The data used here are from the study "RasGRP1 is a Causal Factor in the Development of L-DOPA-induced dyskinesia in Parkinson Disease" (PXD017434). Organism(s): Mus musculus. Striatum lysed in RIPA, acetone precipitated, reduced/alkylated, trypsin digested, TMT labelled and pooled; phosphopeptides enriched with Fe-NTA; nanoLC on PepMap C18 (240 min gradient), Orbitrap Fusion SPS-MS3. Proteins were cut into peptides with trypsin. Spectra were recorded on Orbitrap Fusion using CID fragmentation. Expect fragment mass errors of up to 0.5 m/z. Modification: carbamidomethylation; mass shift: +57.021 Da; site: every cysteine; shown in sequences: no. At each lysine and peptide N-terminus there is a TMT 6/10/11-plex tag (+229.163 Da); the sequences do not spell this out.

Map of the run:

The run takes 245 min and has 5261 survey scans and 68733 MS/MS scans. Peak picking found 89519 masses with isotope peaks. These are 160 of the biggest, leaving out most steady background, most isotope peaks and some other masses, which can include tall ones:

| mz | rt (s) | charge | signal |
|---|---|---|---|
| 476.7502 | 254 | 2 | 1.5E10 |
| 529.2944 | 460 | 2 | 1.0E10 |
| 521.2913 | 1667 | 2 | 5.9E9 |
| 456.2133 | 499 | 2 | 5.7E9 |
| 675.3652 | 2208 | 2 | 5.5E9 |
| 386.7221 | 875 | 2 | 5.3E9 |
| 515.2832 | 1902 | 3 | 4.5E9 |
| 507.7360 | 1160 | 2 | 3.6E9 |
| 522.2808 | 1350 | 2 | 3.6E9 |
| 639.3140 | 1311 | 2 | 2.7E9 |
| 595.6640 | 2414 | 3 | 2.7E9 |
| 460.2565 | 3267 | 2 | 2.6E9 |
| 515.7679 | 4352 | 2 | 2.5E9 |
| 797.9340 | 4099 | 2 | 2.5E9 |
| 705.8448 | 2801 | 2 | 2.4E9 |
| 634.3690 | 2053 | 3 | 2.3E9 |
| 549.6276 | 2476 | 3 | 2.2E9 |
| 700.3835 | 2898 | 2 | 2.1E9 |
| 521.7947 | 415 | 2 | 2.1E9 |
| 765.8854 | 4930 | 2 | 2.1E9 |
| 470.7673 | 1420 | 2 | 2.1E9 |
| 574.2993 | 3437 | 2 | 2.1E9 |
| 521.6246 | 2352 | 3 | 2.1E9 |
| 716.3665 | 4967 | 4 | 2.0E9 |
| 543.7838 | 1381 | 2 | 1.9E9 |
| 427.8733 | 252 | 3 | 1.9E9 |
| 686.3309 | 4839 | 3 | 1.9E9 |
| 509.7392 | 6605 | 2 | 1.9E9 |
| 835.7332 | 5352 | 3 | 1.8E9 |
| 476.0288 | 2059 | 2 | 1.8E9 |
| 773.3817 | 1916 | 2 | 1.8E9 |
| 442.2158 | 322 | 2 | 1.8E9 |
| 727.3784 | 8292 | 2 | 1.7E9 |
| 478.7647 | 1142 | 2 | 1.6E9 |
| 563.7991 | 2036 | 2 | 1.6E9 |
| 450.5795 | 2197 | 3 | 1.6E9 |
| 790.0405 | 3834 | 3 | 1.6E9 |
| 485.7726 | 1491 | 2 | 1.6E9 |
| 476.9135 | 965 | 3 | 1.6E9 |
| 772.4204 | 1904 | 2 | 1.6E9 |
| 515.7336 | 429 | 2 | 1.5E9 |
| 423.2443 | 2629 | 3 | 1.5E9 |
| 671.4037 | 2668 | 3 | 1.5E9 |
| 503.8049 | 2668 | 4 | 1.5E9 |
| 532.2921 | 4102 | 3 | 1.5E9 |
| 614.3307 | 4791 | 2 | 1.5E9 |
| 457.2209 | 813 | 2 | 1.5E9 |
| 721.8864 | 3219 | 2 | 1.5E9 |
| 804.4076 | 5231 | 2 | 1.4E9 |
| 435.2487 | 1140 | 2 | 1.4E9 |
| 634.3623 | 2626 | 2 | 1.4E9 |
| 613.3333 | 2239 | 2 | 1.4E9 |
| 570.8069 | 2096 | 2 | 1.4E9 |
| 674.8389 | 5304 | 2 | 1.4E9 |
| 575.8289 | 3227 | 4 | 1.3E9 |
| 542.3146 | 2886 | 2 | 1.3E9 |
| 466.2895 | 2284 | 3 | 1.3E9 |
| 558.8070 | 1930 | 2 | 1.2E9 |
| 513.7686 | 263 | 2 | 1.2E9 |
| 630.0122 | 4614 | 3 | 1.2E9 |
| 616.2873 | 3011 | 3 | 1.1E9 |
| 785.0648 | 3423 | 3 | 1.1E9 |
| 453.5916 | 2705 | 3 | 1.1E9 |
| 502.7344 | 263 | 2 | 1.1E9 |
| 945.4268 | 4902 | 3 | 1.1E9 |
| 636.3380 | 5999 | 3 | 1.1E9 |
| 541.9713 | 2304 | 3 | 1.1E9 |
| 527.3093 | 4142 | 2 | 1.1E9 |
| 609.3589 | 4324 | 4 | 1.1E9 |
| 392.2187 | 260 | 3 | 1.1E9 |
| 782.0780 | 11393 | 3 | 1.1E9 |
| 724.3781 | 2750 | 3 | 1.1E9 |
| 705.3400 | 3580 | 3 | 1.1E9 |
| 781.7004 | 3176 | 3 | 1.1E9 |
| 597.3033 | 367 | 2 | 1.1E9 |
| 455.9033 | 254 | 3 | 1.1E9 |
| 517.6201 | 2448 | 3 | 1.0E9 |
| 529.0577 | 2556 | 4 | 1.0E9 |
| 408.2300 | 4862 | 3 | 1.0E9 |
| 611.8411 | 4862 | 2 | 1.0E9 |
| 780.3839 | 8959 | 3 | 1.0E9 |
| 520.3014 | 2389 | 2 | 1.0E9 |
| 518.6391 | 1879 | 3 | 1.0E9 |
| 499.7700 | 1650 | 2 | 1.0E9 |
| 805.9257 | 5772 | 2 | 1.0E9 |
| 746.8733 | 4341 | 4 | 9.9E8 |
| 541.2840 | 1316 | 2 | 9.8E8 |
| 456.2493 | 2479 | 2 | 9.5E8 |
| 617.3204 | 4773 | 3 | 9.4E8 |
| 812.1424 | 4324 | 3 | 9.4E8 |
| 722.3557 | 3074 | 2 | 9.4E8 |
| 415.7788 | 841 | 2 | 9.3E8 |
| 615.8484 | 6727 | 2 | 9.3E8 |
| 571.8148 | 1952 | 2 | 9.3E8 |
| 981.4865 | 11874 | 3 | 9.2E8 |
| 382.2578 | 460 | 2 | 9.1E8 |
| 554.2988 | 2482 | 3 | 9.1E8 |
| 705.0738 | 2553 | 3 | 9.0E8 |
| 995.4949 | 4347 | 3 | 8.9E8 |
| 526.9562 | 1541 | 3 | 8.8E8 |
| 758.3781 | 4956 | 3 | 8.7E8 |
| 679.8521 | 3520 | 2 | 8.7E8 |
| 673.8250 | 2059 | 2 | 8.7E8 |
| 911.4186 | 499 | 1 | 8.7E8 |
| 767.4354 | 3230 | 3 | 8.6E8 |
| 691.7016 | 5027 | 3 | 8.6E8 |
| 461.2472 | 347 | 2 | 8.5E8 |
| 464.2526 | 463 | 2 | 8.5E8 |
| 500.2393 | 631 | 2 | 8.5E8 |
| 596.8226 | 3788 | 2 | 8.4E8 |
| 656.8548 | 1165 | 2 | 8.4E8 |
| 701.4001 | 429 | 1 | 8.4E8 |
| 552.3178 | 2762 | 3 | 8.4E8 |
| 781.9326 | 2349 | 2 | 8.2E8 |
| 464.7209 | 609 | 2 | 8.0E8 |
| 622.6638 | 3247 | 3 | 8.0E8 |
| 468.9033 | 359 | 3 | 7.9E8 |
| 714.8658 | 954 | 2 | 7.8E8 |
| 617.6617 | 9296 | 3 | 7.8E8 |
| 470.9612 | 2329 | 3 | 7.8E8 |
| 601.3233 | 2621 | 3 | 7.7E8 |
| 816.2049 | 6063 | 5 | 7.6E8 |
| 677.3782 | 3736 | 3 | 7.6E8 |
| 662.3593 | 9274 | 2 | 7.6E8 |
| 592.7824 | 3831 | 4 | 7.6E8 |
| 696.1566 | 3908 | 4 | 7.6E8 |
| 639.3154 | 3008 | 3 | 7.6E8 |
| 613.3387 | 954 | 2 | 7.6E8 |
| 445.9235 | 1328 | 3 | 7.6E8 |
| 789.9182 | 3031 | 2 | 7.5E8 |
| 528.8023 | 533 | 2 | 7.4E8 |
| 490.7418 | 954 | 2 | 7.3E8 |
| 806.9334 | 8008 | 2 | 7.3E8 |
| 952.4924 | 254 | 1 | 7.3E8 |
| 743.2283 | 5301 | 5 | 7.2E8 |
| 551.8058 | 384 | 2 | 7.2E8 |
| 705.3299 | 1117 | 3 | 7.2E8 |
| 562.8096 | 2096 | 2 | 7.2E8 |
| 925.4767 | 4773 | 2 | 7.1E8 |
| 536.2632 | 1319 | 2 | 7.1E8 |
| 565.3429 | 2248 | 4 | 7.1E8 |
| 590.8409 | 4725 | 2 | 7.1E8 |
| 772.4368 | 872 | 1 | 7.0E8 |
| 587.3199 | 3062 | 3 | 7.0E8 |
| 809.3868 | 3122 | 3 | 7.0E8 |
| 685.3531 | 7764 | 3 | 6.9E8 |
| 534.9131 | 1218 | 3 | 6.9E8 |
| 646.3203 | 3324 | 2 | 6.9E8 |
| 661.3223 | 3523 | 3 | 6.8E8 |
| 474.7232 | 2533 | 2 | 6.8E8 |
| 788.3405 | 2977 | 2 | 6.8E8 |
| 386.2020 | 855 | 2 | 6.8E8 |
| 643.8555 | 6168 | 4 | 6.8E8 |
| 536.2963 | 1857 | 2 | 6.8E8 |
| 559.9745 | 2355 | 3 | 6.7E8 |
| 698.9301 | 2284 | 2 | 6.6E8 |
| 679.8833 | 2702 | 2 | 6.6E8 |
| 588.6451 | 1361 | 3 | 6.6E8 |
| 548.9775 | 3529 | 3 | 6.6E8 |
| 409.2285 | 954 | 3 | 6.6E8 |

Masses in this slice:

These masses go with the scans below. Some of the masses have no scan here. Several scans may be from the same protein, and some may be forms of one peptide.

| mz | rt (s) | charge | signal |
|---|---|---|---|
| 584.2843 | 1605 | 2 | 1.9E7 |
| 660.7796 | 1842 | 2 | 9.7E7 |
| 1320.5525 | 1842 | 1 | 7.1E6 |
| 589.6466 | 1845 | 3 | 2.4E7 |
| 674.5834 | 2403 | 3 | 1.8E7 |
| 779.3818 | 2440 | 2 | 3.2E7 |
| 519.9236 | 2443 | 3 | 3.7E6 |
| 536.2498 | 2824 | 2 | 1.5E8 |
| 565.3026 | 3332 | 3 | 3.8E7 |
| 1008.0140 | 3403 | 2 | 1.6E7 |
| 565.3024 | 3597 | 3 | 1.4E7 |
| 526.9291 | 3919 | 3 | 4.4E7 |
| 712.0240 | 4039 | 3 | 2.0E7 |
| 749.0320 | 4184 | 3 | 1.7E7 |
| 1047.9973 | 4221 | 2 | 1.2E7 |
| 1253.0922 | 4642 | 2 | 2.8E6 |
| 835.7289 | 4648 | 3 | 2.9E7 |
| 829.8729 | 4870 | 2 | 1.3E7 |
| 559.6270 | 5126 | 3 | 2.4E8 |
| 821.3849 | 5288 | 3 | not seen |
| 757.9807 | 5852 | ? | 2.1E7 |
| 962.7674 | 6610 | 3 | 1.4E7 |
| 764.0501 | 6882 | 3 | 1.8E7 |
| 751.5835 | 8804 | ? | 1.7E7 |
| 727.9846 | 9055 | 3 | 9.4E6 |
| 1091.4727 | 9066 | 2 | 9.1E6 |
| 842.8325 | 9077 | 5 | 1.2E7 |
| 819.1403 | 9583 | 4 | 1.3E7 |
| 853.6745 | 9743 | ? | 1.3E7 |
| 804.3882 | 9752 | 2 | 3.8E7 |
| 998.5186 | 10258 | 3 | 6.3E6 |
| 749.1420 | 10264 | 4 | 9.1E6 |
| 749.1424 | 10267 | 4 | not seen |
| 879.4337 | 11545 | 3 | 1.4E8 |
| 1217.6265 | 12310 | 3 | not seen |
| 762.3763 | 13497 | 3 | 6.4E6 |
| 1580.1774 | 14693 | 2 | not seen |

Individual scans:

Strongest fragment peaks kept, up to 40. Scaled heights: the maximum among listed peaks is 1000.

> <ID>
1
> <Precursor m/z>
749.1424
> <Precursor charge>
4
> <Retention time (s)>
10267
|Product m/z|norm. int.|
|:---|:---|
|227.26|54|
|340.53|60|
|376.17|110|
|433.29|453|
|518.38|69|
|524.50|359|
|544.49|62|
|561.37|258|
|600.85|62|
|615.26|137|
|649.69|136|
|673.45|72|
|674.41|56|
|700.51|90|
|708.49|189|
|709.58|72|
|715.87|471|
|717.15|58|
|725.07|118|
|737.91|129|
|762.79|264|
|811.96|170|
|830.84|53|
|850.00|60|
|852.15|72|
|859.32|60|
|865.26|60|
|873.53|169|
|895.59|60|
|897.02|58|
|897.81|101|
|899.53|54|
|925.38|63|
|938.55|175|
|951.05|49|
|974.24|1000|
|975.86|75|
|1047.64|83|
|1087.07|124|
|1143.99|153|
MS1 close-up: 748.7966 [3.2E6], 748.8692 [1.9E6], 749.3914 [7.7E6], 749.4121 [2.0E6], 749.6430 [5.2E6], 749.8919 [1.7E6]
Proposed peptides:
  KLDTFCGS(ph)PPYAAPELFQGK (confidence 0.90)
  KLDTFCGSPPY(ph)AAPELFQGK (confidence 0.05)
Too few site-determining ions to place the modification firmly.
Peak labels, assuming the first:
376.17  y1+
433.29  y2+
524.50  y7++
561.37  y3+
700.51  b2+
708.49  y4+
709.58  y4+ iso1
899.53  b4-NH3+
938.55  b12++
974.24  b13++
1047.64  y7+
1087.07  b15++
1143.99  b16++

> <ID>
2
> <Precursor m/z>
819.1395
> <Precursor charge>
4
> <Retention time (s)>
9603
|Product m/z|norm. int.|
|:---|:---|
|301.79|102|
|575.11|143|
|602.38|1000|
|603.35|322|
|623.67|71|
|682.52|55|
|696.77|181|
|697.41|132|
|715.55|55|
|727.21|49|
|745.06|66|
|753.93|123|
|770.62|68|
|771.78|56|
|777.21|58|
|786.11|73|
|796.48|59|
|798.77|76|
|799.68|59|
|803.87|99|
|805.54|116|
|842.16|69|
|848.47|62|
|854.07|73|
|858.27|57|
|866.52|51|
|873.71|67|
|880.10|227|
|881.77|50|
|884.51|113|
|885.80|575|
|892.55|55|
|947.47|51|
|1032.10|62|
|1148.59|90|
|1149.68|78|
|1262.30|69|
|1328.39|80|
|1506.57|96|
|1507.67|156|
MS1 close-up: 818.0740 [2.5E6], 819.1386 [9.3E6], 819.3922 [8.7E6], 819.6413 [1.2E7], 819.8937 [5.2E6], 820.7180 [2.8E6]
Proposed peptides:
  QSS(ph)MDSEGNFNPQPVDTSNITIPEK (confidence 0.25)
  QS(ph)SMDSEGNFNPQPVDTSNITIPEK (confidence 0.25)
  QSSMDS(ph)EGNFNPQPVDTSNITIPEK (confidence 0.10)
Too few site-determining ions to place the modification firmly.
Peak labels, assuming the first:
301.79  y3++
602.38  y3+
603.35  y3+ iso1
696.77  b10++
697.41  y4-H2O+
715.55  y4+
858.27  b5+
884.51  y14++
1506.57  b11+

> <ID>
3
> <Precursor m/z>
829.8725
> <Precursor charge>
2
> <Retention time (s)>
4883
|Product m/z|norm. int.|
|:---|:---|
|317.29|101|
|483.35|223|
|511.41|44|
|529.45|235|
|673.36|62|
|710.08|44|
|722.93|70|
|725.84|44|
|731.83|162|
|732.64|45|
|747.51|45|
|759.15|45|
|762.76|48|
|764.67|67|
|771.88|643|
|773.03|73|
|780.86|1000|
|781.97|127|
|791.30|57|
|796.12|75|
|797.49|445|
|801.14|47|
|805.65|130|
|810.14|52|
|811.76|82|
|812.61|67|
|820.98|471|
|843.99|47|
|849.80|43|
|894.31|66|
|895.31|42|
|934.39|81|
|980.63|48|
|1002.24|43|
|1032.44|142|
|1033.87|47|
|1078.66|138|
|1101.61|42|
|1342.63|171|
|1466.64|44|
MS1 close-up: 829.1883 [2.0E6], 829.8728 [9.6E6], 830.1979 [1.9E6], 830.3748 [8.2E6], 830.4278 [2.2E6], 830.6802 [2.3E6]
Proposed peptides:
  SPS(ph)PSPTS(ph)PGSLR (confidence 0.75)
  SPS(ph)PS(ph)PTSPGSLR (confidence 0.10)
Too few site-determining ions to place the modification firmly.
Peak labels, assuming the first:
317.29  b1+
483.35  b3-H3PO4+
511.41  y5-H2O+
529.45  y5+
747.51  b5-H2O+
764.67  b6-H3PO4+
780.86  p-H3PO4++
797.49  y7+
820.98  p-H2O++
980.63  y10-H3PO4+
1032.44  b8-H3PO4+
1078.66  y10+
1342.63  y12+
1466.64  b12-H2O+

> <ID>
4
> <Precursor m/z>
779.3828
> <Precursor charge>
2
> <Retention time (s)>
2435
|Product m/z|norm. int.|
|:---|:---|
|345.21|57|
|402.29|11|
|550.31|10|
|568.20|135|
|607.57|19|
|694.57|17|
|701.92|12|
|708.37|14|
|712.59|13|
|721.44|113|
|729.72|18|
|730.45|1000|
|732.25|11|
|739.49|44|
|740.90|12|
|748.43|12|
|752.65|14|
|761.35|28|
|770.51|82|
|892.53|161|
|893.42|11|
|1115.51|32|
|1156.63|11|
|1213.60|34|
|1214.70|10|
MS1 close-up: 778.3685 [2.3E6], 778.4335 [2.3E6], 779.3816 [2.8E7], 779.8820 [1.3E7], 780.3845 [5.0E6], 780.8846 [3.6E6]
Proposed peptides:
  DGPS(ph)PTSGSSK (confidence 0.98)
Peak labels:
345.21  b1+
402.29  b2+
568.20  b4-H3PO4+
730.45  p-H3PO4++
770.51  p-H2O++
892.53  y7+
893.42  y7+ iso1
1115.51  y10-H3PO4+
1213.60  y10+
1214.70  y10+ iso1

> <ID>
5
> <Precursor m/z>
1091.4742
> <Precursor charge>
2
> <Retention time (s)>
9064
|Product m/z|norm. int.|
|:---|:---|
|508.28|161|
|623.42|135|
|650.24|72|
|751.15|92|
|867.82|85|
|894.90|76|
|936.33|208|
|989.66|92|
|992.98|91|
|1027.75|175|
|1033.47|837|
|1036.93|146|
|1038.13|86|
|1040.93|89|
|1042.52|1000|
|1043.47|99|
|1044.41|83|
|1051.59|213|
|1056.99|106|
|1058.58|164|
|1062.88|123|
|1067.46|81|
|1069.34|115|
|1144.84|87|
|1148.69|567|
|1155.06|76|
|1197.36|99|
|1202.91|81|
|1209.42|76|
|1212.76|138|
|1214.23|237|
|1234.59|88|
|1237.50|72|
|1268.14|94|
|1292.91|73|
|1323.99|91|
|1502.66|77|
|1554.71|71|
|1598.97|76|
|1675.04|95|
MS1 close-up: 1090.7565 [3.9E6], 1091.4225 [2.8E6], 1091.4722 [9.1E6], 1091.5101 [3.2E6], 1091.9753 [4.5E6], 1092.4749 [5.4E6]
Proposed peptides:
  LLQTCFSS(ph)PTDDSMDR (confidence 0.75)
  LLQTCFS(ph)SPTDDSMDR (confidence 0.10)
Too few site-determining ions to place the modification firmly.
Peak labels, assuming the first:
508.28  y4+
623.42  y5+
751.15  y13-H3PO4++
936.33  y8+
1042.52  p-H3PO4++
1051.59  a7+
1062.88  b7-NH3+
1148.69  b8-H3PO4+
1675.04  b12+

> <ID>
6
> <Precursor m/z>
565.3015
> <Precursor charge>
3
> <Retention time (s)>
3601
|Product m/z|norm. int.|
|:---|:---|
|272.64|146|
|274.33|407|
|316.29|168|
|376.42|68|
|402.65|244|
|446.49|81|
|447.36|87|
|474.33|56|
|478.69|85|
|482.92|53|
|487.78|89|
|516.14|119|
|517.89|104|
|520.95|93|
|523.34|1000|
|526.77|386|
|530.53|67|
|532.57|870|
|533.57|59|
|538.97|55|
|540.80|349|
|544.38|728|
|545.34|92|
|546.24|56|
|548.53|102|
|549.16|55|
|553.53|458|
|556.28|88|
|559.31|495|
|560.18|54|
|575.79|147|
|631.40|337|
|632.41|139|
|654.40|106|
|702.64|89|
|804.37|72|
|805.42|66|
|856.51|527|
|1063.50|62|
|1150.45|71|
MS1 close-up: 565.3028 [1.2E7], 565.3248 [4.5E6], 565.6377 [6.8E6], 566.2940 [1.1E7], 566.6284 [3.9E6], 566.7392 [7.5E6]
Proposed peptides:
  AAPS(ph)PASTASPAK (confidence 0.70)
  AAPSPAS(ph)TASPAK (confidence 0.25)
Too few site-determining ions to place the modification firmly.
Peak labels, assuming the first:
272.64  y3++
316.29  y4++
376.42  y1+
402.65  b6++ or y6++
446.49  b7++
447.36  y2+
487.78  b8-H2O++
520.95  y9-H2O++
523.34  b9-H2O++
526.77  b10-H3PO4++
544.38  y3+
545.34  y3+ iso1
559.31  p-H2O+++
575.79  b10++ or b11-H3PO4++
631.40  y4+
632.41  y4+ iso1
702.64  y5+
804.37  b6+
1063.50  b9+
1150.45  b10+

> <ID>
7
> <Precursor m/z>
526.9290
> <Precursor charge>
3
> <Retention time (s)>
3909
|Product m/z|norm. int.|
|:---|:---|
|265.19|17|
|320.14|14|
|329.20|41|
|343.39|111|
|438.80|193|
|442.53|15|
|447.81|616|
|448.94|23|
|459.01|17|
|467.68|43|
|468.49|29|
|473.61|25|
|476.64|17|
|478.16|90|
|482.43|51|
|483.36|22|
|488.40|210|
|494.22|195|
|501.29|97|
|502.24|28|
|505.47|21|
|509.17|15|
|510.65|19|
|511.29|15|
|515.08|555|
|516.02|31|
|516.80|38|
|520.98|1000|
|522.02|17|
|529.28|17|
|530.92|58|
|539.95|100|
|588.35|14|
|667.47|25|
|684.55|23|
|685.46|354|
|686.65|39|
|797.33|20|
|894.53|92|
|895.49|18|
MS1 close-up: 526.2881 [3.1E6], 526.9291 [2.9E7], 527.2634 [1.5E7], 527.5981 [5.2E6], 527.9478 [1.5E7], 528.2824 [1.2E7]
Proposed peptides:
  SPSPSPTS(ph)PGSLR (confidence 0.80)
  SPSPSPT(ph)SPGSLR (confidence 0.10)
Too few site-determining ions to place the modification firmly.
Peak labels, assuming the first:
343.39  b5++
438.80  y8-H2O++
447.81  y8++
482.43  y9-H2O++
501.29  b3+
502.24  b3+ iso1
516.80  b8-H2O++
520.98  p-H2O+++
530.92  y10-H2O++
539.95  y10++
667.47  b5-H2O+
685.46  b5+
686.65  b5+ iso1
797.33  y7+
894.53  y8+
895.49  y8+ iso1

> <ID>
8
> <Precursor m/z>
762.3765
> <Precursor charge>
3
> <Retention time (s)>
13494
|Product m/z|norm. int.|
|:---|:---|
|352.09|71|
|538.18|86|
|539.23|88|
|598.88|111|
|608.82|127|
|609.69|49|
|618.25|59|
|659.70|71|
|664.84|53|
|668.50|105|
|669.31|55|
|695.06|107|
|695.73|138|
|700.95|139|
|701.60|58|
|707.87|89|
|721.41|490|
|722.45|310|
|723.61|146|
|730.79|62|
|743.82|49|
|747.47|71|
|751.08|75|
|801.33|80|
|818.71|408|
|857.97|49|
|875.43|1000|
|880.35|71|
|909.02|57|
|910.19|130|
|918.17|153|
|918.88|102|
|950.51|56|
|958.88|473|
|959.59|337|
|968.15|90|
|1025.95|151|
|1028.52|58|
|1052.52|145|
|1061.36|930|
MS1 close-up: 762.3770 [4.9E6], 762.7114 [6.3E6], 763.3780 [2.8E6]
Proposed peptides:
  GAS(ph)PVPESSLTADLLSVDAF (confidence 0.35)
Peak labels:
352.09  y3+
538.18  y5+
608.82  b10-H2O++
668.50  b11++
695.06  b12-H2O++
721.41  b5+
909.02  b16-H2O++
918.17  b16++
918.88  b17-H3PO4++
950.51  y9+
958.88  b17-H2O++

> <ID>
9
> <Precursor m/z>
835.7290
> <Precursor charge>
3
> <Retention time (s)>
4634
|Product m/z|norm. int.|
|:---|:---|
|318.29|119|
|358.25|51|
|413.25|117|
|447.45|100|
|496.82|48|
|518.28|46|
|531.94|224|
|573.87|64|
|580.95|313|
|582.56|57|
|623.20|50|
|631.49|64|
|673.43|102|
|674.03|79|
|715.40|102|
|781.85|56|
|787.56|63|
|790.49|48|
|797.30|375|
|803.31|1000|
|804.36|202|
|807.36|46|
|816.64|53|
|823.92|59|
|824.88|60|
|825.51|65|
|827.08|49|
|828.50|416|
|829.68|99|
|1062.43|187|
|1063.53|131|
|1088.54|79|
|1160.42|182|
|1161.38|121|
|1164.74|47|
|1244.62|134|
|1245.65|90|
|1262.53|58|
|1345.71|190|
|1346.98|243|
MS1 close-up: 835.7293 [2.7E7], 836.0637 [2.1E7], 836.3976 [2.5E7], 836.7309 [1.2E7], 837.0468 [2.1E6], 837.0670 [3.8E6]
Proposed peptides:
  DQQNLPYGVTPAS(ph)PSGHSQGR (confidence 0.95)
Peak labels:
413.25  y8++
447.45  y4+
496.82  y9++
531.94  y11-H3PO4++
580.95  y11++
582.56  y12-H3PO4++
631.49  y12++
673.43  b10++
715.40  b4+
781.85  y15-H2O++
790.49  y16-H3PO4++
803.31  p-H3PO4+++
807.36  y8-H2O+
825.51  y8+
828.50  b5+
829.68  b5+ iso1
1062.43  y11-H3PO4+
1160.42  y11+
1161.38  y11+ iso1
1244.62  b9+
1245.65  b9+ iso1
1262.53  y13-H3PO4+
1345.71  b10+

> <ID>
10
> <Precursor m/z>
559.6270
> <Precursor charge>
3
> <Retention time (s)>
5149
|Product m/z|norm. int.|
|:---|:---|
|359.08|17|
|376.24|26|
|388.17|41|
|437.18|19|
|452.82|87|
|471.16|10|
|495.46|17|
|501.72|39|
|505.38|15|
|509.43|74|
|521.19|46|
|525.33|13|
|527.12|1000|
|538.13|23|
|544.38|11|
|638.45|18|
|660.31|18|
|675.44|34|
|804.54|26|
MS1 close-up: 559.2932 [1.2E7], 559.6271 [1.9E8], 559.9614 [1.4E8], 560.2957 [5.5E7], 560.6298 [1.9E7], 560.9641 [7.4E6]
Proposed peptides:
  EPS(ph)LHEIGEK (confidence 0.99)
Peak labels:
376.24  y1+
388.17  b5-H3PO4++
452.82  b6-H3PO4++
501.72  b6++
509.43  b7-H3PO4++
525.33  b3-H3PO4+
527.12  p-H3PO4+++
538.13  b8-H3PO4++
675.44  y4+
804.54  y5+

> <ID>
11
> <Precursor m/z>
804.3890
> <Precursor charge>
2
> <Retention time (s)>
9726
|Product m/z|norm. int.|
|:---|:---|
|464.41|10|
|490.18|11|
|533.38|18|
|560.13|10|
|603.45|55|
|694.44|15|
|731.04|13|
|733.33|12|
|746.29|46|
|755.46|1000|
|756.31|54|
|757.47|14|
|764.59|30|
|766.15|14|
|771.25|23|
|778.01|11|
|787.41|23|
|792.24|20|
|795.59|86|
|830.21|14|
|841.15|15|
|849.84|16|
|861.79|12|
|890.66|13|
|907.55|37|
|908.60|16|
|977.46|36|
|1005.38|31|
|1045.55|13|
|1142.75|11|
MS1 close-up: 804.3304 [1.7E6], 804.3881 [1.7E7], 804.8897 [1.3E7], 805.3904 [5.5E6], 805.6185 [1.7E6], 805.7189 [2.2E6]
Proposed peptides:
  SFS(ph)MQDLTTIR (confidence 0.85)
  S(ph)FSMQDLTTIR (confidence 0.10)
Too few site-determining ions to place the modification firmly.
Peak labels, assuming the first:
533.38  b3-H3PO4+
603.45  y5+
755.46  p-H3PO4++
795.59  p-H2O++
907.55  b6-H3PO4+
908.60  b6-H3PO4+ iso1
1005.38  b6+

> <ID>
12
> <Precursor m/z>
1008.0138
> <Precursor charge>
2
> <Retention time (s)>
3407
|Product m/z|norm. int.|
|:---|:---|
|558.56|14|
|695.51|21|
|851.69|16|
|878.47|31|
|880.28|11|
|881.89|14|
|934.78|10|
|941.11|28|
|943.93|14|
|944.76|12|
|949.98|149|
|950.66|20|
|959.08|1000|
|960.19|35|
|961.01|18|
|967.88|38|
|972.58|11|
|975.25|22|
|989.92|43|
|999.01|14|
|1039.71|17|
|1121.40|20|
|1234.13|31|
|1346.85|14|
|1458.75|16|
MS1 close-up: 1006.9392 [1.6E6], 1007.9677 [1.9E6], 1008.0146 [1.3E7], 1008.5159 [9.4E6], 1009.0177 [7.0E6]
Proposed peptides:
  ISQHGGS(ph)STSLSSTK (confidence 0.60)
  ISQHGGSST(ph)SLSSTK (confidence 0.10)
  ISQHGGSS(ph)TSLSSTK (confidence 0.05)
Too few site-determining ions to place the modification firmly.
Peak labels, assuming the first:
695.51  b4+
851.69  y6+
878.47  b7-H3PO4+
959.08  p-H3PO4++

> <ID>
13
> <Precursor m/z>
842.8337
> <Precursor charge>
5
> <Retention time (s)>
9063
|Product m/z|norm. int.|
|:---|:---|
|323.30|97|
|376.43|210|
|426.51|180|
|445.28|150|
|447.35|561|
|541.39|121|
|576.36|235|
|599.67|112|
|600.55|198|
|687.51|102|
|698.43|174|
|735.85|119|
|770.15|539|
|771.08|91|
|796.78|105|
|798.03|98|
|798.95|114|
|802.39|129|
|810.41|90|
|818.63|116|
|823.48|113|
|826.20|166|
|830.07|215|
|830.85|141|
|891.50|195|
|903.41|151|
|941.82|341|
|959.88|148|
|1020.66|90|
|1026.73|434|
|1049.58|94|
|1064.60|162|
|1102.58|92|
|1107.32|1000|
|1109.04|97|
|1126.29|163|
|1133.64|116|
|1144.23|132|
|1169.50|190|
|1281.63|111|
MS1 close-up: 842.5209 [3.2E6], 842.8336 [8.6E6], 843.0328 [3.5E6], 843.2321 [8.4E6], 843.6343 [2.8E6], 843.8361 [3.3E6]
Proposed peptides:
  EAAVPEEEGGT(ph)PEKEISIEDAKLEGEEEAK (confidence 0.60)
  EAAVPEEEGGTPEKEIS(ph)IEDAKLEGEEEAK (confidence 0.30)
Too few site-determining ions to place the modification firmly.
Peak labels, assuming the first:
376.43  y1+
447.35  y2+
576.36  y3+
687.51  y4-H2O+
823.48  p-H3PO4^5
891.50  y6+
1020.66  y7+
1026.73  b22+++
1064.60  b23+++
1107.32  b24+++
1126.29  b25+++
1133.64  y8+
1169.50  b26+++
1281.63  b11-H3PO4+

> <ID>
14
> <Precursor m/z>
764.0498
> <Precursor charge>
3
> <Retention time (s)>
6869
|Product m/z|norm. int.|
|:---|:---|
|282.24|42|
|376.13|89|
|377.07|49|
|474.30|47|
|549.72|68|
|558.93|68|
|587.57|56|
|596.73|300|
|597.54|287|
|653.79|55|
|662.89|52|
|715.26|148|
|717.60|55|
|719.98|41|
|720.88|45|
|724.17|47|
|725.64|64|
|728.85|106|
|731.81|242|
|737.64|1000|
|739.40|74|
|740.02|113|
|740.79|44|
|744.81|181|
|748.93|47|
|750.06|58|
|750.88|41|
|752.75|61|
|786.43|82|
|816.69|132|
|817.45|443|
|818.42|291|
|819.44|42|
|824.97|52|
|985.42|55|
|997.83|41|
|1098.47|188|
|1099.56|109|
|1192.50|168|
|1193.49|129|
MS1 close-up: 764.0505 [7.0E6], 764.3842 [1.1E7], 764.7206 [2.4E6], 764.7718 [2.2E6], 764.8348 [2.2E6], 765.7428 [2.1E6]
Proposed peptides:
  SSDQAVPAIPTSNSYS(ph)K (confidence 0.35)
  SSDQAVPAIPTSNS(ph)YSK (confidence 0.30)
  SSDQAVPAIPTS(ph)NSYSK (confidence 0.10)
  SSDQAVPAIPTSNSY(ph)SK (confidence 0.10)
Too few site-determining ions to place the modification firmly.
Peak labels, assuming the first:
376.13  y1+ or a2+
549.72  b9++
596.73  y8++
728.85  y11-NH3++ or y11-H2O++
731.81  p-H3PO4+++
737.64  y11++
817.45  b6+
818.42  b6+ iso1
985.42  b8+
1098.47  b9+
1099.56  b9+ iso1
1192.50  y8+
1193.49  y8+ iso1

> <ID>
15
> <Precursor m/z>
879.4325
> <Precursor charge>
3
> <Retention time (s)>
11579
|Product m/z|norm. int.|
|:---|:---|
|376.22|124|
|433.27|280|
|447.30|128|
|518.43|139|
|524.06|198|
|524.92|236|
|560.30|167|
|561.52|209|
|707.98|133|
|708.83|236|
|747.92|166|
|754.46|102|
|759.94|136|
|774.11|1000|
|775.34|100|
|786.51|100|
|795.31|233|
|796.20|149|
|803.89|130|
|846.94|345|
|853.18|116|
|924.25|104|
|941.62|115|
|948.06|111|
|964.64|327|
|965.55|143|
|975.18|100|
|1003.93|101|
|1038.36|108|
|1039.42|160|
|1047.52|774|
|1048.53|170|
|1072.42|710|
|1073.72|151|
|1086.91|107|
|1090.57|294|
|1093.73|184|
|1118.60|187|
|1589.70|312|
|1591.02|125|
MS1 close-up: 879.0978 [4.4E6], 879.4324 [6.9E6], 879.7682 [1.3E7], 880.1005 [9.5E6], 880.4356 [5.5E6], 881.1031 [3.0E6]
Against scan 1, the neutral mass is about 357.26 Da lighter. The peaks in common include that scan's y1+, y2+, y3+ and y7+. Moved by the same mass, divided by the ion's charge: scan 1's b12++ to 759.94 (b11++ here).
Proposed peptides:
  LDT(ph)FCGSPPYAAPELFQGK (confidence 0.65)
  LDTFCGS(ph)PPYAAPELFQGK (confidence 0.25)
Too few site-determining ions to place the modification firmly.
Peak labels, assuming the first:
376.22  y1+
433.27  y2+
561.52  y3+
759.94  b11++
774.11  y12++
786.51  b4+ or b12-H2O++
795.31  b12++ or b13-H3PO4++
846.94  p-H3PO4+++
964.64  b15++
1038.36  b16++
1047.52  y7+
1048.53  y7+ iso1
1072.42  b7-H2O+
1093.73  b17-H2O++
1118.60  y8+
1589.70  b12+

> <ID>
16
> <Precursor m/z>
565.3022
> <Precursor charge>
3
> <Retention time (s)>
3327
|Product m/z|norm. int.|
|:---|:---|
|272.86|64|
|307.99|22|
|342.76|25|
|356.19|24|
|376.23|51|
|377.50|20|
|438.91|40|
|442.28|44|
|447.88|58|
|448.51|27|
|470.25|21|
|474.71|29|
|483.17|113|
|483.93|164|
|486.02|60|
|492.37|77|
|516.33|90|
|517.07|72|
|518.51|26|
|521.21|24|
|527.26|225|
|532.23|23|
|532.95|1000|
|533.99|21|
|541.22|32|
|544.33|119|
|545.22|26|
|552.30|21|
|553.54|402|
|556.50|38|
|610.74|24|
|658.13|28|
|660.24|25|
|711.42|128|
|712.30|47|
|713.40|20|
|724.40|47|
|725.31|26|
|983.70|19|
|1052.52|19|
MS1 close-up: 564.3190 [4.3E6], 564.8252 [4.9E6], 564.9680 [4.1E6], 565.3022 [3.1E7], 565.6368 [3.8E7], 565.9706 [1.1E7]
Proposed peptides:
  AAPSPASTAS(ph)PAK (confidence 0.98)
Peak labels:
272.86  y3++
342.76  y5-H3PO4++
356.19  y4++
376.23  y1+
442.28  y6++
483.17  b9-H2O++
492.37  b9++
527.26  b10-H3PO4++ or y3-NH3+
532.95  p-H3PO4+++
544.33  y3+
545.22  y3+ iso1
610.74  b12-H3PO4++
711.42  y4+
712.30  y4+ iso1
724.40  b6+
725.31  b6+ iso1
1052.52  b10-H3PO4+

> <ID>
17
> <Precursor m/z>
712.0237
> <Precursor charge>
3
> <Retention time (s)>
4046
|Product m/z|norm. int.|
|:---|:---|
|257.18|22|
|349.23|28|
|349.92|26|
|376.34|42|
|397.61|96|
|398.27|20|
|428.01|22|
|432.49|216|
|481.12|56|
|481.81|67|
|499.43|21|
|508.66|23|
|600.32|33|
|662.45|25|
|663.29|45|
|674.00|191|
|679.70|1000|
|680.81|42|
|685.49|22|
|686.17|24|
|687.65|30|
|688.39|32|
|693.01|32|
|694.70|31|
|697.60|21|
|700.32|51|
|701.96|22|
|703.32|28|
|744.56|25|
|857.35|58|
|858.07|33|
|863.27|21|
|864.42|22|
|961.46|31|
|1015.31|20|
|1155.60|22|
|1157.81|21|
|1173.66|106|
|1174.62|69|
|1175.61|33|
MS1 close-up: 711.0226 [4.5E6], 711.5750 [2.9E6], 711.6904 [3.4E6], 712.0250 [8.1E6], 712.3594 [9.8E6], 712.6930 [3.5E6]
Proposed peptides:
  PSADLTNSSAPS(ph)PSHK (confidence 0.80)
Peak labels:
257.18  y2++
349.23  y4++
376.34  y1+
432.49  y6-H3PO4++
662.45  y11-H3PO4++
679.70  p-H3PO4+++
864.42  y5+
961.46  y6+
1155.60  b10-H2O+
1173.66  b10+
1174.62  b10+ iso1

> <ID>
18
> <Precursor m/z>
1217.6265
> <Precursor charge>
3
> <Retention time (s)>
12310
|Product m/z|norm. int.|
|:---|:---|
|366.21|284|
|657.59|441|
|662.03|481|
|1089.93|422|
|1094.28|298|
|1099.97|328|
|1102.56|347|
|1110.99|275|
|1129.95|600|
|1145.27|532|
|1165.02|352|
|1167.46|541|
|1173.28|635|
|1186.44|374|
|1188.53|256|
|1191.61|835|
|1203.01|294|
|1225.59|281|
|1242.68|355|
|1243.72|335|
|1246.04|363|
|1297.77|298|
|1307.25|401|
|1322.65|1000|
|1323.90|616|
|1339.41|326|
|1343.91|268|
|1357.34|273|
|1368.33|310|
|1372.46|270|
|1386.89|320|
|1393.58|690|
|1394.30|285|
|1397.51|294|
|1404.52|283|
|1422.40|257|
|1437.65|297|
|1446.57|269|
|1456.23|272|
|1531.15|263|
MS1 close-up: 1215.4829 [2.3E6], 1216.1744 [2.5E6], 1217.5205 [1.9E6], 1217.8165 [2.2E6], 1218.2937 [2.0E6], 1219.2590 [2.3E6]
Proposed peptides:
  GASPVPESSLTADLLSVDAFAAPSPASTAS(ph)PAK (confidence 0.50)
Peak labels:
662.03  y11++
1094.28  b20++
1129.95  b21++
1165.02  b22++
1225.59  y10+
1322.65  y11+
1343.91  y26-H3PO4++
1393.58  y12+

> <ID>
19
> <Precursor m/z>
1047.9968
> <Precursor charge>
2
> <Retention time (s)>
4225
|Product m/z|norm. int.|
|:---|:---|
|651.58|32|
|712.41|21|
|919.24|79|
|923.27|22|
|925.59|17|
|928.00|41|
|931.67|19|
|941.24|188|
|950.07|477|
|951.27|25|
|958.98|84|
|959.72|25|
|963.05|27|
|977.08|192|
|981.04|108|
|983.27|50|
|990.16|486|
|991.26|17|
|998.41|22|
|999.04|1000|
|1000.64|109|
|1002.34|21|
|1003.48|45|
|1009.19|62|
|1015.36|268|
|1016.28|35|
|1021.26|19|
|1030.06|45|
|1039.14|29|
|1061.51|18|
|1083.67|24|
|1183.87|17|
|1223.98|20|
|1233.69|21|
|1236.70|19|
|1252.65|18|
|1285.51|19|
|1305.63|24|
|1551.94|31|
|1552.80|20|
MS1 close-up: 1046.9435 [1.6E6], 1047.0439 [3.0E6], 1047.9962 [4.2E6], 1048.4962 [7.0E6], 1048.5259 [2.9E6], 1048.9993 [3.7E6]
Proposed peptides:
  IS(ph)QHGGSSTS(ph)LSSTK (confidence 0.20)
  ISQHGGS(ph)STS(ph)LSSTK (confidence 0.15)
  ISQHGGSST(ph)S(ph)LSSTK (confidence 0.05)
Too few site-determining ions to place the modification firmly.
Peak labels, assuming the first:
651.58  y4+
999.04  p-H3PO4++
1015.36  y7-NH3+
1016.28  y7-NH3+ iso1
1039.14  p-H2O++
1233.69  b10-H3PO4+

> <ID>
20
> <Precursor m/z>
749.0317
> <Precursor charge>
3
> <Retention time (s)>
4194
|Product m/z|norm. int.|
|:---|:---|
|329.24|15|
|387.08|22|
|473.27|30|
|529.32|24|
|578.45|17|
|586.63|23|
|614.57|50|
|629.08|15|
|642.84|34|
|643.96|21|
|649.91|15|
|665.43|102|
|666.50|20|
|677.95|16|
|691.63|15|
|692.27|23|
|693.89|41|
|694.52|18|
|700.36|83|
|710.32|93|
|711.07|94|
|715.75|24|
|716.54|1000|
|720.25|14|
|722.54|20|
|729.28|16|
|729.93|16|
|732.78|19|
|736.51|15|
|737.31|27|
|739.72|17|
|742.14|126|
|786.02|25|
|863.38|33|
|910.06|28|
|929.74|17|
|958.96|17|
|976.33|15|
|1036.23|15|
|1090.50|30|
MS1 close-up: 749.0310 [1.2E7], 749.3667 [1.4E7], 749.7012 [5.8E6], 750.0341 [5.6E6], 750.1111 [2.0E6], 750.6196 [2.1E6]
Proposed peptides:
  VPVAS(ph)PSAHNISSSSGAPDR (confidence 0.85)
  VPVASPS(ph)AHNISSSSGAPDR (confidence 0.10)
Too few site-determining ions to place the modification firmly.
Peak labels, assuming the first:
387.08  y3+
529.32  b9-H3PO4++
586.63  b10-H3PO4++
614.57  y12++
642.84  b11-H3PO4++
665.43  b5-H3PO4+
666.50  b5-H3PO4+ iso1
716.54  p-H3PO4+++
742.14  y15++
863.38  y9+
910.06  y19-H3PO4++
1090.50  y11+

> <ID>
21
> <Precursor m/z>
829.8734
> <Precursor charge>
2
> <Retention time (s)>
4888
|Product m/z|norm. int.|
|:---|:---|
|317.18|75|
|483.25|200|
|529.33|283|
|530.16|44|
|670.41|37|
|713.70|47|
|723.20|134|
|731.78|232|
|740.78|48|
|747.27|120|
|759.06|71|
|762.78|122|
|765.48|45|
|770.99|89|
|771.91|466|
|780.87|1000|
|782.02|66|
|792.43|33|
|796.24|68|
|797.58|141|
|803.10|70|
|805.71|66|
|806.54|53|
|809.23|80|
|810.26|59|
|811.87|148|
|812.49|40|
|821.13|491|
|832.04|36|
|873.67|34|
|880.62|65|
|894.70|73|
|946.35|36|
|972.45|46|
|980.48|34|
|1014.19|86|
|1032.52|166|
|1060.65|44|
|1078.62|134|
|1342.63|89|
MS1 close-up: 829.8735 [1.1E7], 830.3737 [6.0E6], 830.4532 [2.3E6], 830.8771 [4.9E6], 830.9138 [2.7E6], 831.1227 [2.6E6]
Proposed peptides:
  SPS(ph)PSPTS(ph)PGSLR (confidence 0.80)
  SPS(ph)PSPT(ph)SPGSLR (confidence 0.05)
Too few site-determining ions to place the modification firmly.
Peak labels, assuming the first:
317.18  b1+
483.25  b3-H3PO4+
529.33  y5+
530.16  y5+ iso1
747.27  b5-H2O+
765.48  b5+
780.87  p-H3PO4++
797.58  y7+
821.13  p-H2O++
980.48  y10-H3PO4+
1032.52  b8-H3PO4+
1060.65  y10-H2O+
1078.62  y10+
1342.63  y12+

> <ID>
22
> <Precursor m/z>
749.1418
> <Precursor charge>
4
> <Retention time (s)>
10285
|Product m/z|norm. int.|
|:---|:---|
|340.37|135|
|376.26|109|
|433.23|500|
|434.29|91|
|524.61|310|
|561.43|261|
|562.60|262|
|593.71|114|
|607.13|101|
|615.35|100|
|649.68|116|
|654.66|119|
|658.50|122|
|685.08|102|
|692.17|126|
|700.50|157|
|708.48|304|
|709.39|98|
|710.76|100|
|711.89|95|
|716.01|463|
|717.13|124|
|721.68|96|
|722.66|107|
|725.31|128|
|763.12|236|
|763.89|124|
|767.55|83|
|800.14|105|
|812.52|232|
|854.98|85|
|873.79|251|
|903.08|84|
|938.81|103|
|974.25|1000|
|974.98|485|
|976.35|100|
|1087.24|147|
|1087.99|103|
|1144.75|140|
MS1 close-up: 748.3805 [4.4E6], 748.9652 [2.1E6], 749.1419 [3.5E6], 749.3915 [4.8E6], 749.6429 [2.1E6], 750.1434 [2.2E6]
Same precursor as scan 1 and at about the same time. Recurring here: that scan's b12++, b13++, b15++, y1+, y2+, y3+, y4+ and y7++.
Proposed peptides:
  KLDTFCGS(ph)PPYAAPELFQGK (confidence 0.90)
  KLDT(ph)FCGSPPYAAPELFQGK (confidence 0.05)
Too few site-determining ions to place the modification firmly.
Peak labels, assuming the first:
376.26  y1+
433.23  y2+
434.29  y2+ iso1
524.61  y7++
561.43  y3+
700.50  b2+
708.48  y4+
709.39  y4+ iso1
812.52  b10-H2O++
903.08  b11++
938.81  b12++
974.25  b13++
1087.24  b15++

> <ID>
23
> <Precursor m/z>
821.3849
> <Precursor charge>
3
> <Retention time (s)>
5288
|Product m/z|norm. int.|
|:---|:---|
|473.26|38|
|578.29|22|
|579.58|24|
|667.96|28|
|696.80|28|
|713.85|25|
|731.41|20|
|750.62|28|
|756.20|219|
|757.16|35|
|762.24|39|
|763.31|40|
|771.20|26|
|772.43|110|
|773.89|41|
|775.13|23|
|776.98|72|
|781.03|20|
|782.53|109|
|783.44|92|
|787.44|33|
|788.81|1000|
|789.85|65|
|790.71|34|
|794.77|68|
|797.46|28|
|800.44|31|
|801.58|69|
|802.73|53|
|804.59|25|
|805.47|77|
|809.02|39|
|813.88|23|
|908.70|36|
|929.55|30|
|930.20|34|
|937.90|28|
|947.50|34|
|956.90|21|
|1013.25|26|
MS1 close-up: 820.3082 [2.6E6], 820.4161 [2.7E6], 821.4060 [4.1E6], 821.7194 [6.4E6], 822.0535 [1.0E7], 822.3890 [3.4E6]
Proposed peptides:
  RISQTS(ph)QVSIDAAHGYS(ph)PR (confidence 0.15)
  RIS(ph)QTSQVSIDAAHGYS(ph)PR (confidence 0.15)
  RISQTSQVS(ph)IDAAHGYS(ph)PR (confidence 0.10)
  RISQT(ph)SQVSIDAAHGYS(ph)PR (confidence 0.05)
Too few site-determining ions to place the modification firmly.
Peak labels, assuming the first:
713.85  b11-H3PO4++
788.81  p-H3PO4+++
797.46  b5-H2O+

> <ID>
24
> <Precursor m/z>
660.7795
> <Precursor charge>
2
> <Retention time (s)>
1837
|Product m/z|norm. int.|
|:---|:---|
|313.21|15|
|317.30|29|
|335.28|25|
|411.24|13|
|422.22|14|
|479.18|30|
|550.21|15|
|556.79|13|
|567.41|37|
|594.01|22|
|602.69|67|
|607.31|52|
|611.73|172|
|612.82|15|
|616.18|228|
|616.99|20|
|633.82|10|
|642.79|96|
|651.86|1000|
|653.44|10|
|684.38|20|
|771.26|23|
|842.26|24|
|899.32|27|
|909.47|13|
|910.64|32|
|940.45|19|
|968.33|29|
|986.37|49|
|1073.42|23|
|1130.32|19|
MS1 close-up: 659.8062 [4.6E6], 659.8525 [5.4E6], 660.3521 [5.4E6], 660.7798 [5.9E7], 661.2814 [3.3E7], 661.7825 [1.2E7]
Proposed peptides:
  SAS(ph)ESAGSSGTA (confidence 0.80)
  S(ph)ASESAGSSGTA (confidence 0.10)
  SASES(ph)AGSSGTA (confidence 0.05)
Too few site-determining ions to place the modification firmly.
Peak labels, assuming the first:
317.30  b1+
335.28  y4+
422.22  y5+
479.18  y6+
611.73  p-H3PO4++
651.86  p-H2O++
684.38  b4+
771.26  b5+
842.26  b6+
899.32  b7+
968.33  b8-H2O+
1073.42  b9+

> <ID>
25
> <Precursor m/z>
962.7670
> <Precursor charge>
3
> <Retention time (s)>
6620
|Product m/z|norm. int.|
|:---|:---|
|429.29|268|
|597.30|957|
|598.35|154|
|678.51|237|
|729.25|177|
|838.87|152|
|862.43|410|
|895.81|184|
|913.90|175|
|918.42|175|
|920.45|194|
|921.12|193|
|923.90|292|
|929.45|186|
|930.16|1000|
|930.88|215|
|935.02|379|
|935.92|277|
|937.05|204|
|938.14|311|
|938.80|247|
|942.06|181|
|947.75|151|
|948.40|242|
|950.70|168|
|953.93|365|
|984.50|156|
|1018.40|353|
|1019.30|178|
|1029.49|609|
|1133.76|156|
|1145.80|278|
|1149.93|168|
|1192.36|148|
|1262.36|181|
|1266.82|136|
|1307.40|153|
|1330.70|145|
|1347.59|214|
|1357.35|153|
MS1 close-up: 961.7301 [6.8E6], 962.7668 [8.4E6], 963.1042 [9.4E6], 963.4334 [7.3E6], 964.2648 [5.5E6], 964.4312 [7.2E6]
Proposed peptides:
  AQPAPPELNSESEDYS(ph)PSSSETVR (confidence 0.80)
Peak labels:
429.29  b2+
597.30  b4+
598.35  b4+ iso1
678.51  y6+
838.87  b14-H2O++
862.43  y8+
918.42  y16-H2O++
920.45  b7+
929.45  b15++
930.16  p-H3PO4+++
935.02  y17-H3PO4++
1029.49  y9+
1145.80  y20++
1192.36  y10+ or b20++
1307.40  y11+ or b22++
1347.59  b23-H2O++

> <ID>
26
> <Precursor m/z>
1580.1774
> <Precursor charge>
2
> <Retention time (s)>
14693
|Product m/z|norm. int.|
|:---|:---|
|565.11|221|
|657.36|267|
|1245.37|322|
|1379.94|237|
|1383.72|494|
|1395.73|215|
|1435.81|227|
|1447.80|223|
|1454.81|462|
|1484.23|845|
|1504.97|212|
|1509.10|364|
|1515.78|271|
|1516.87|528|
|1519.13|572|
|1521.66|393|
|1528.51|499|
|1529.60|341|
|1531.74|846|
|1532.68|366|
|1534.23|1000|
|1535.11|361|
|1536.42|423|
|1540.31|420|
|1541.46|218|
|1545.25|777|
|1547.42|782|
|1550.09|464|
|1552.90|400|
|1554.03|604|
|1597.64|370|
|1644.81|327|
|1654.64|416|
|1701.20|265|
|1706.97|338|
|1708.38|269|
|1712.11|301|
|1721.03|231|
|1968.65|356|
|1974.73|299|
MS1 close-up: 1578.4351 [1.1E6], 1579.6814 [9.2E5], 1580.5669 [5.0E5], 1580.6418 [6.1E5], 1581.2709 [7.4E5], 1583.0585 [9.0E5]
Proposed peptides: no peptide assigned

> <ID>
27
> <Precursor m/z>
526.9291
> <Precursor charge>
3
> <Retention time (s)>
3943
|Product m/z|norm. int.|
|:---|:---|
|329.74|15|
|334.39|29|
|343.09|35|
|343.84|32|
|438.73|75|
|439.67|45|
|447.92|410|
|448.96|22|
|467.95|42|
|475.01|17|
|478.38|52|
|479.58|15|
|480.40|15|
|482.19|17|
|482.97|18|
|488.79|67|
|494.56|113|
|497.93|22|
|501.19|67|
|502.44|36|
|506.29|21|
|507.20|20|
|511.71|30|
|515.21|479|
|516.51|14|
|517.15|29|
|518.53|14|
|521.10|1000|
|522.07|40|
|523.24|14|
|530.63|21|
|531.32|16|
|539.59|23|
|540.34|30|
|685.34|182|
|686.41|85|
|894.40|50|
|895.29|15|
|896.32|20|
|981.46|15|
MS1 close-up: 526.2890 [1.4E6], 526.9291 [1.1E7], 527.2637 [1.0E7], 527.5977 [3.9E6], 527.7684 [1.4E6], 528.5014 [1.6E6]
Proposed peptides:
  SPSPSPTS(ph)PGSLR (confidence 0.60)
  SPSPSPTSPGS(ph)LR (confidence 0.15)
  SPSPSPT(ph)SPGSLR (confidence 0.10)
Too few site-determining ions to place the modification firmly.
Peak labels, assuming the first:
438.73  y8-H2O++
447.92  y8++
494.56  p-H3PO4+++
501.19  b3+
521.10  p-H2O+++
685.34  b5+
686.41  b5+ iso1
894.40  y8+
895.29  y8+ iso1
981.46  y9+

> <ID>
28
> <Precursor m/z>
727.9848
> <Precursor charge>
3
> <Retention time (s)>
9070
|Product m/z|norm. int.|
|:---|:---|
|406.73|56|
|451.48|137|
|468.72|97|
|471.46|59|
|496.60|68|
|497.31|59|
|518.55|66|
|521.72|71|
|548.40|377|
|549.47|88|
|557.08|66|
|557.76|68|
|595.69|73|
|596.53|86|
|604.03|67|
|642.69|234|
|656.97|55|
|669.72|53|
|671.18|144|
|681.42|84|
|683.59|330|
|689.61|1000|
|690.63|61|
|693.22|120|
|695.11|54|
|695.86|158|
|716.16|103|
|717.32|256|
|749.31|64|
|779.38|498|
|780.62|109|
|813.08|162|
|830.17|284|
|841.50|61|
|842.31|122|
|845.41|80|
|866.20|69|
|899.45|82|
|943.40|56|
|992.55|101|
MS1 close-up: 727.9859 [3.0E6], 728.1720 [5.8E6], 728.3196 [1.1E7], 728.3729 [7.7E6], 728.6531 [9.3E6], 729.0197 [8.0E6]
Proposed peptides:
  LLQTCFSS(ph)PTDDSMDR (confidence 0.70)
  LLQTCFSSPTDDS(ph)MDR (confidence 0.10)
  LLQTCFS(ph)SPTDDSMDR (confidence 0.10)
Too few site-determining ions to place the modification firmly.
Peak labels, assuming the first:
468.72  y8++
595.69  y10++
749.31  y12++
845.41  b5+
992.55  b6+

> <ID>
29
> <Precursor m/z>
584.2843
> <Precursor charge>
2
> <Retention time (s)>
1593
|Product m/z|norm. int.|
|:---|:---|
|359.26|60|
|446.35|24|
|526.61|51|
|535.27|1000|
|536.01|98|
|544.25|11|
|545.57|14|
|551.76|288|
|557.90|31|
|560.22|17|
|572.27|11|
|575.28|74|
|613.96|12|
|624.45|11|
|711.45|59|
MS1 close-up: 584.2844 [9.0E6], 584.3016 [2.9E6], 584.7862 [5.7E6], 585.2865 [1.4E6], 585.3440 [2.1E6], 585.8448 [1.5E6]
Proposed peptides:
  SEPVS(ph)PSR (confidence 0.60)
  S(ph)EPVSPSR (confidence 0.30)
Too few site-determining ions to place the modification firmly.
Peak labels, assuming the first:
359.26  y3+
446.35  b2+
535.27  p-H3PO4++
575.28  p-H2O++
711.45  b5-H3PO4+

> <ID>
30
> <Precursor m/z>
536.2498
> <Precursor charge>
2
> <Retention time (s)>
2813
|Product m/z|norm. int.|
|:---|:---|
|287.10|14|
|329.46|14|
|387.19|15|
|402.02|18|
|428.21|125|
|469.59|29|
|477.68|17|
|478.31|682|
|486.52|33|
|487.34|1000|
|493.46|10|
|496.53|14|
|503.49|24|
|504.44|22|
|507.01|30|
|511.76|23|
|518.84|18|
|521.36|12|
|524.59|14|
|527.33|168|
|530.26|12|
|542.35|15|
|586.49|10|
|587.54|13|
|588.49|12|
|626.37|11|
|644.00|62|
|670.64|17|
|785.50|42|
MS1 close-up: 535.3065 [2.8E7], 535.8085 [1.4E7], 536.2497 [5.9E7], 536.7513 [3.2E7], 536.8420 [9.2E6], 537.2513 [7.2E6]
Proposed peptides:
  VVNQDS(ph)T (confidence 0.80)
  VVNQDST(ph) (confidence 0.20)
Too few site-determining ions to place the modification firmly.
Peak labels, assuming the first:
428.21  b2+
487.34  p-H3PO4++
527.33  p-H2O++
785.50  b5+

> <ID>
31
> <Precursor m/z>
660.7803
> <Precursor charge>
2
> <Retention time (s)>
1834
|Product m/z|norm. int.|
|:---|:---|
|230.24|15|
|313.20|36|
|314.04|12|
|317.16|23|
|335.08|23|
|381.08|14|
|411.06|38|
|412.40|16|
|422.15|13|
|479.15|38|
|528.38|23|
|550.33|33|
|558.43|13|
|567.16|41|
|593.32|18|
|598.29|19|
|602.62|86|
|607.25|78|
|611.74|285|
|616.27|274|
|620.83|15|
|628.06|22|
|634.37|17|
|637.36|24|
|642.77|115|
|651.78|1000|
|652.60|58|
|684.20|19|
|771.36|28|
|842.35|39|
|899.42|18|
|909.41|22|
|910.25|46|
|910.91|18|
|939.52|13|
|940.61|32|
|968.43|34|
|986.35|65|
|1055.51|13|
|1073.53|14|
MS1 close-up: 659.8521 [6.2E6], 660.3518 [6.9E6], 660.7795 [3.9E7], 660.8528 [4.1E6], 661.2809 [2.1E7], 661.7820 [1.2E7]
Proposed peptides:
  SAS(ph)ESAGSSGTA (confidence 0.85)
  S(ph)ASESAGSSGTA (confidence 0.10)
Too few site-determining ions to place the modification firmly.
Peak labels, assuming the first:
335.08  y4+
422.15  y5+
479.15  y6+
550.33  y7+
611.74  p-H3PO4++
637.36  y8+
651.78  p-H2O++
771.36  b5+
842.35  b6+
968.43  b8-H2O+

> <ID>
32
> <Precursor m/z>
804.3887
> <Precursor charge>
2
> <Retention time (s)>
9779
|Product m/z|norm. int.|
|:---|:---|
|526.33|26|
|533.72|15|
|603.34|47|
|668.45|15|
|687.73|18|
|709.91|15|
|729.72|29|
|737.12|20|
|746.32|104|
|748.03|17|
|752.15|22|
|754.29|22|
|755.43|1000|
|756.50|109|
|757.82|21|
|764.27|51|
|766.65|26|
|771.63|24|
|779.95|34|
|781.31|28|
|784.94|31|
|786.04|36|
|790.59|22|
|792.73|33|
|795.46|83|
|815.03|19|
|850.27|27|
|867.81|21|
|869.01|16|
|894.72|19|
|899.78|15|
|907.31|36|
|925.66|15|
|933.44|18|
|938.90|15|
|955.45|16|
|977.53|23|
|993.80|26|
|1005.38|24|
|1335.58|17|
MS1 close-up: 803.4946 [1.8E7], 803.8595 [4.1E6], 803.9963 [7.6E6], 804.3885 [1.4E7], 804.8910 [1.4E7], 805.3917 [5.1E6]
Proposed peptides:
  SFS(ph)MQDLTTIR (confidence 0.55)
  S(ph)FSMQDLTTIR (confidence 0.35)
Too few site-determining ions to place the modification firmly.
Peak labels, assuming the first:
755.43  p-H3PO4++
795.46  p-H2O++
907.31  b6-H3PO4+
977.53  y8+
1005.38  b6+
1335.58  b10-H3PO4+

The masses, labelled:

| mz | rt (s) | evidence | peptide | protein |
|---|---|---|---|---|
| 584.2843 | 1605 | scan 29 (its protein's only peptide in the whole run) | SEPVS(ph)PSR (site uncertain) | Mef2d (rests on one peptide) |
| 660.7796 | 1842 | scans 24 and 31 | SAS(ph)ESAGSSGTA (site uncertain) | Reep1 |
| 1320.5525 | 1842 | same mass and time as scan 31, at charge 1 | SAS(ph)ESAGSSGTA (site uncertain) | Reep1 |
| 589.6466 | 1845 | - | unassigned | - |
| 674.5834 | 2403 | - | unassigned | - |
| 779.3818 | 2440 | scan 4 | DGPS(ph)PTSGSSK | Ryr2 |
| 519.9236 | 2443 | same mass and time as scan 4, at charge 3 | DGPS(ph)PTSGSSK | Ryr2 |
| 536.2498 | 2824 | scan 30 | VVNQDS(ph)T (site uncertain) | Fgf12 |
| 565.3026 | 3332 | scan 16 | AAPSPASTAS(ph)PAK | Snap91 |
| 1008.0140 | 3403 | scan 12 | ISQHGGS(ph)STSLSSTK (uncertain) | Dclk1, if the peptide is right |
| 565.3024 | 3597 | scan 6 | AAPS(ph)PASTASPAK (site uncertain) | Snap91 |
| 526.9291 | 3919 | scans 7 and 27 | SPSPSPTS(ph)PGSLR (site uncertain) | Dclk1 |
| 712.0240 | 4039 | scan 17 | PSADLTNSSAPS(ph)PSHK (uncertain) | Mark2, if the peptide is right |
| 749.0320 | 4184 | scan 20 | VPVAS(ph)PSAHNISSSSGAPDR (site uncertain) | Mark2 |
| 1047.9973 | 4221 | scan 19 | IS(ph)QHGGSSTS(ph)LSSTK (only a guess) | Dclk1, if the peptide is right |
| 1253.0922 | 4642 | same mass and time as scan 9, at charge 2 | DQQNLPYGVTPAS(ph)PSGHSQGR | Mark2 |
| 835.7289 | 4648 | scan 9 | DQQNLPYGVTPAS(ph)PSGHSQGR | Mark2 |
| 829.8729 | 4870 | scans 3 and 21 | SPS(ph)PSPTS(ph)PGSLR (site uncertain) | Dclk1 |
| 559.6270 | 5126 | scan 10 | EPS(ph)LHEIGEK | Fgf12 |
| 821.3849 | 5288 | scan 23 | RISQTS(ph)QVSIDAAHGYS(ph)PR (only a guess) | Ryr2, if the peptide is right |
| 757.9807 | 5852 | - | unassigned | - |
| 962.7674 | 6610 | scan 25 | AQPAPPELNSESEDYS(ph)PSSSETVR (uncertain) | Dclk1, if the peptide is right |
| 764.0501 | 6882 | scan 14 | SSDQAVPAIPTSNSYS(ph)K (site uncertain) | Mark2 |
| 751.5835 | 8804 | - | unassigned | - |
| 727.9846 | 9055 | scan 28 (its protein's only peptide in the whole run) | LLQTCFSS(ph)PTDDSMDR (site uncertain) | Hspbp1 (rests on one peptide) |
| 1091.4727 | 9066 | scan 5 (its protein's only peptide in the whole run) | LLQTCFSS(ph)PTDDSMDR (site uncertain) | Hspbp1 (rests on one peptide) |
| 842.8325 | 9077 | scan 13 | EAAVPEEEGGT(ph)PEKEISIEDAKLEGEEEAK (site uncertain) | Ryr2 |
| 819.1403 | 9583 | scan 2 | QSS(ph)MDSEGNFNPQPVDTSNITIPEK (only a guess) | Ryr2, if the peptide is right |
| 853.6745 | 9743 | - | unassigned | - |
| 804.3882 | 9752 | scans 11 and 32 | SFS(ph)MQDLTTIR (site uncertain) | Reep1 |
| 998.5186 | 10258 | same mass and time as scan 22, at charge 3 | KLDTFCGS(ph)PPYAAPELFQGK (site uncertain) | Mark2 (or a close relative) |
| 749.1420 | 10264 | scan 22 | KLDTFCGS(ph)PPYAAPELFQGK (site uncertain) | Mark2 (or a close relative) |
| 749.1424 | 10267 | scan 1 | KLDTFCGS(ph)PPYAAPELFQGK (site uncertain) | Mark2 (or a close relative) |
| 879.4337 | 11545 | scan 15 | LDT(ph)FCGSPPYAAPELFQGK (site uncertain) | Mark2 (or a close relative) |
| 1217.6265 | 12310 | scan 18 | GASPVPESSLTADLLSVDAFAAPSPASTAS(ph)PAK (only a guess) | Snap91, if the peptide is right |
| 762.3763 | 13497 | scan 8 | GAS(ph)PVPESSLTADLLSVDAF (only a guess) | Snap91, if the peptide is right |
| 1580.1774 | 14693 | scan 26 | unassigned | - |

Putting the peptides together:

- Scans 1, 9, 14, 15, 20 and 22: 5 peptides of Serine/threonine-protein kinase MARK2 (Mark2, Q05512). These scans cover residues 205-224, 408-424, 562-581 and 604-624 of its 776 residues. 2 of the peptides could also come from a close relative. Scan 17 may belong here too.
- Scans 4 and 13: 2 peptides of Ryanodine receptor 2 (Ryr2, E9Q401). These scans cover residues 1854-1883 and 2359-2369 of its 4966 residues. Scans 2 and 23 may belong here too.
- Scans 10 and 30: 2 peptides of Fibroblast growth factor 12 (Fgf12, P61329). These scans cover residues 210-219 and 237-243 of its 243 residues.
- Scans 11, 24, 31 and 32: 2 peptides of Receptor expression-enhancing protein 1 (Reep1, Q8BGH4). These scans cover residues 150-160 and 190-201 of its 201 residues.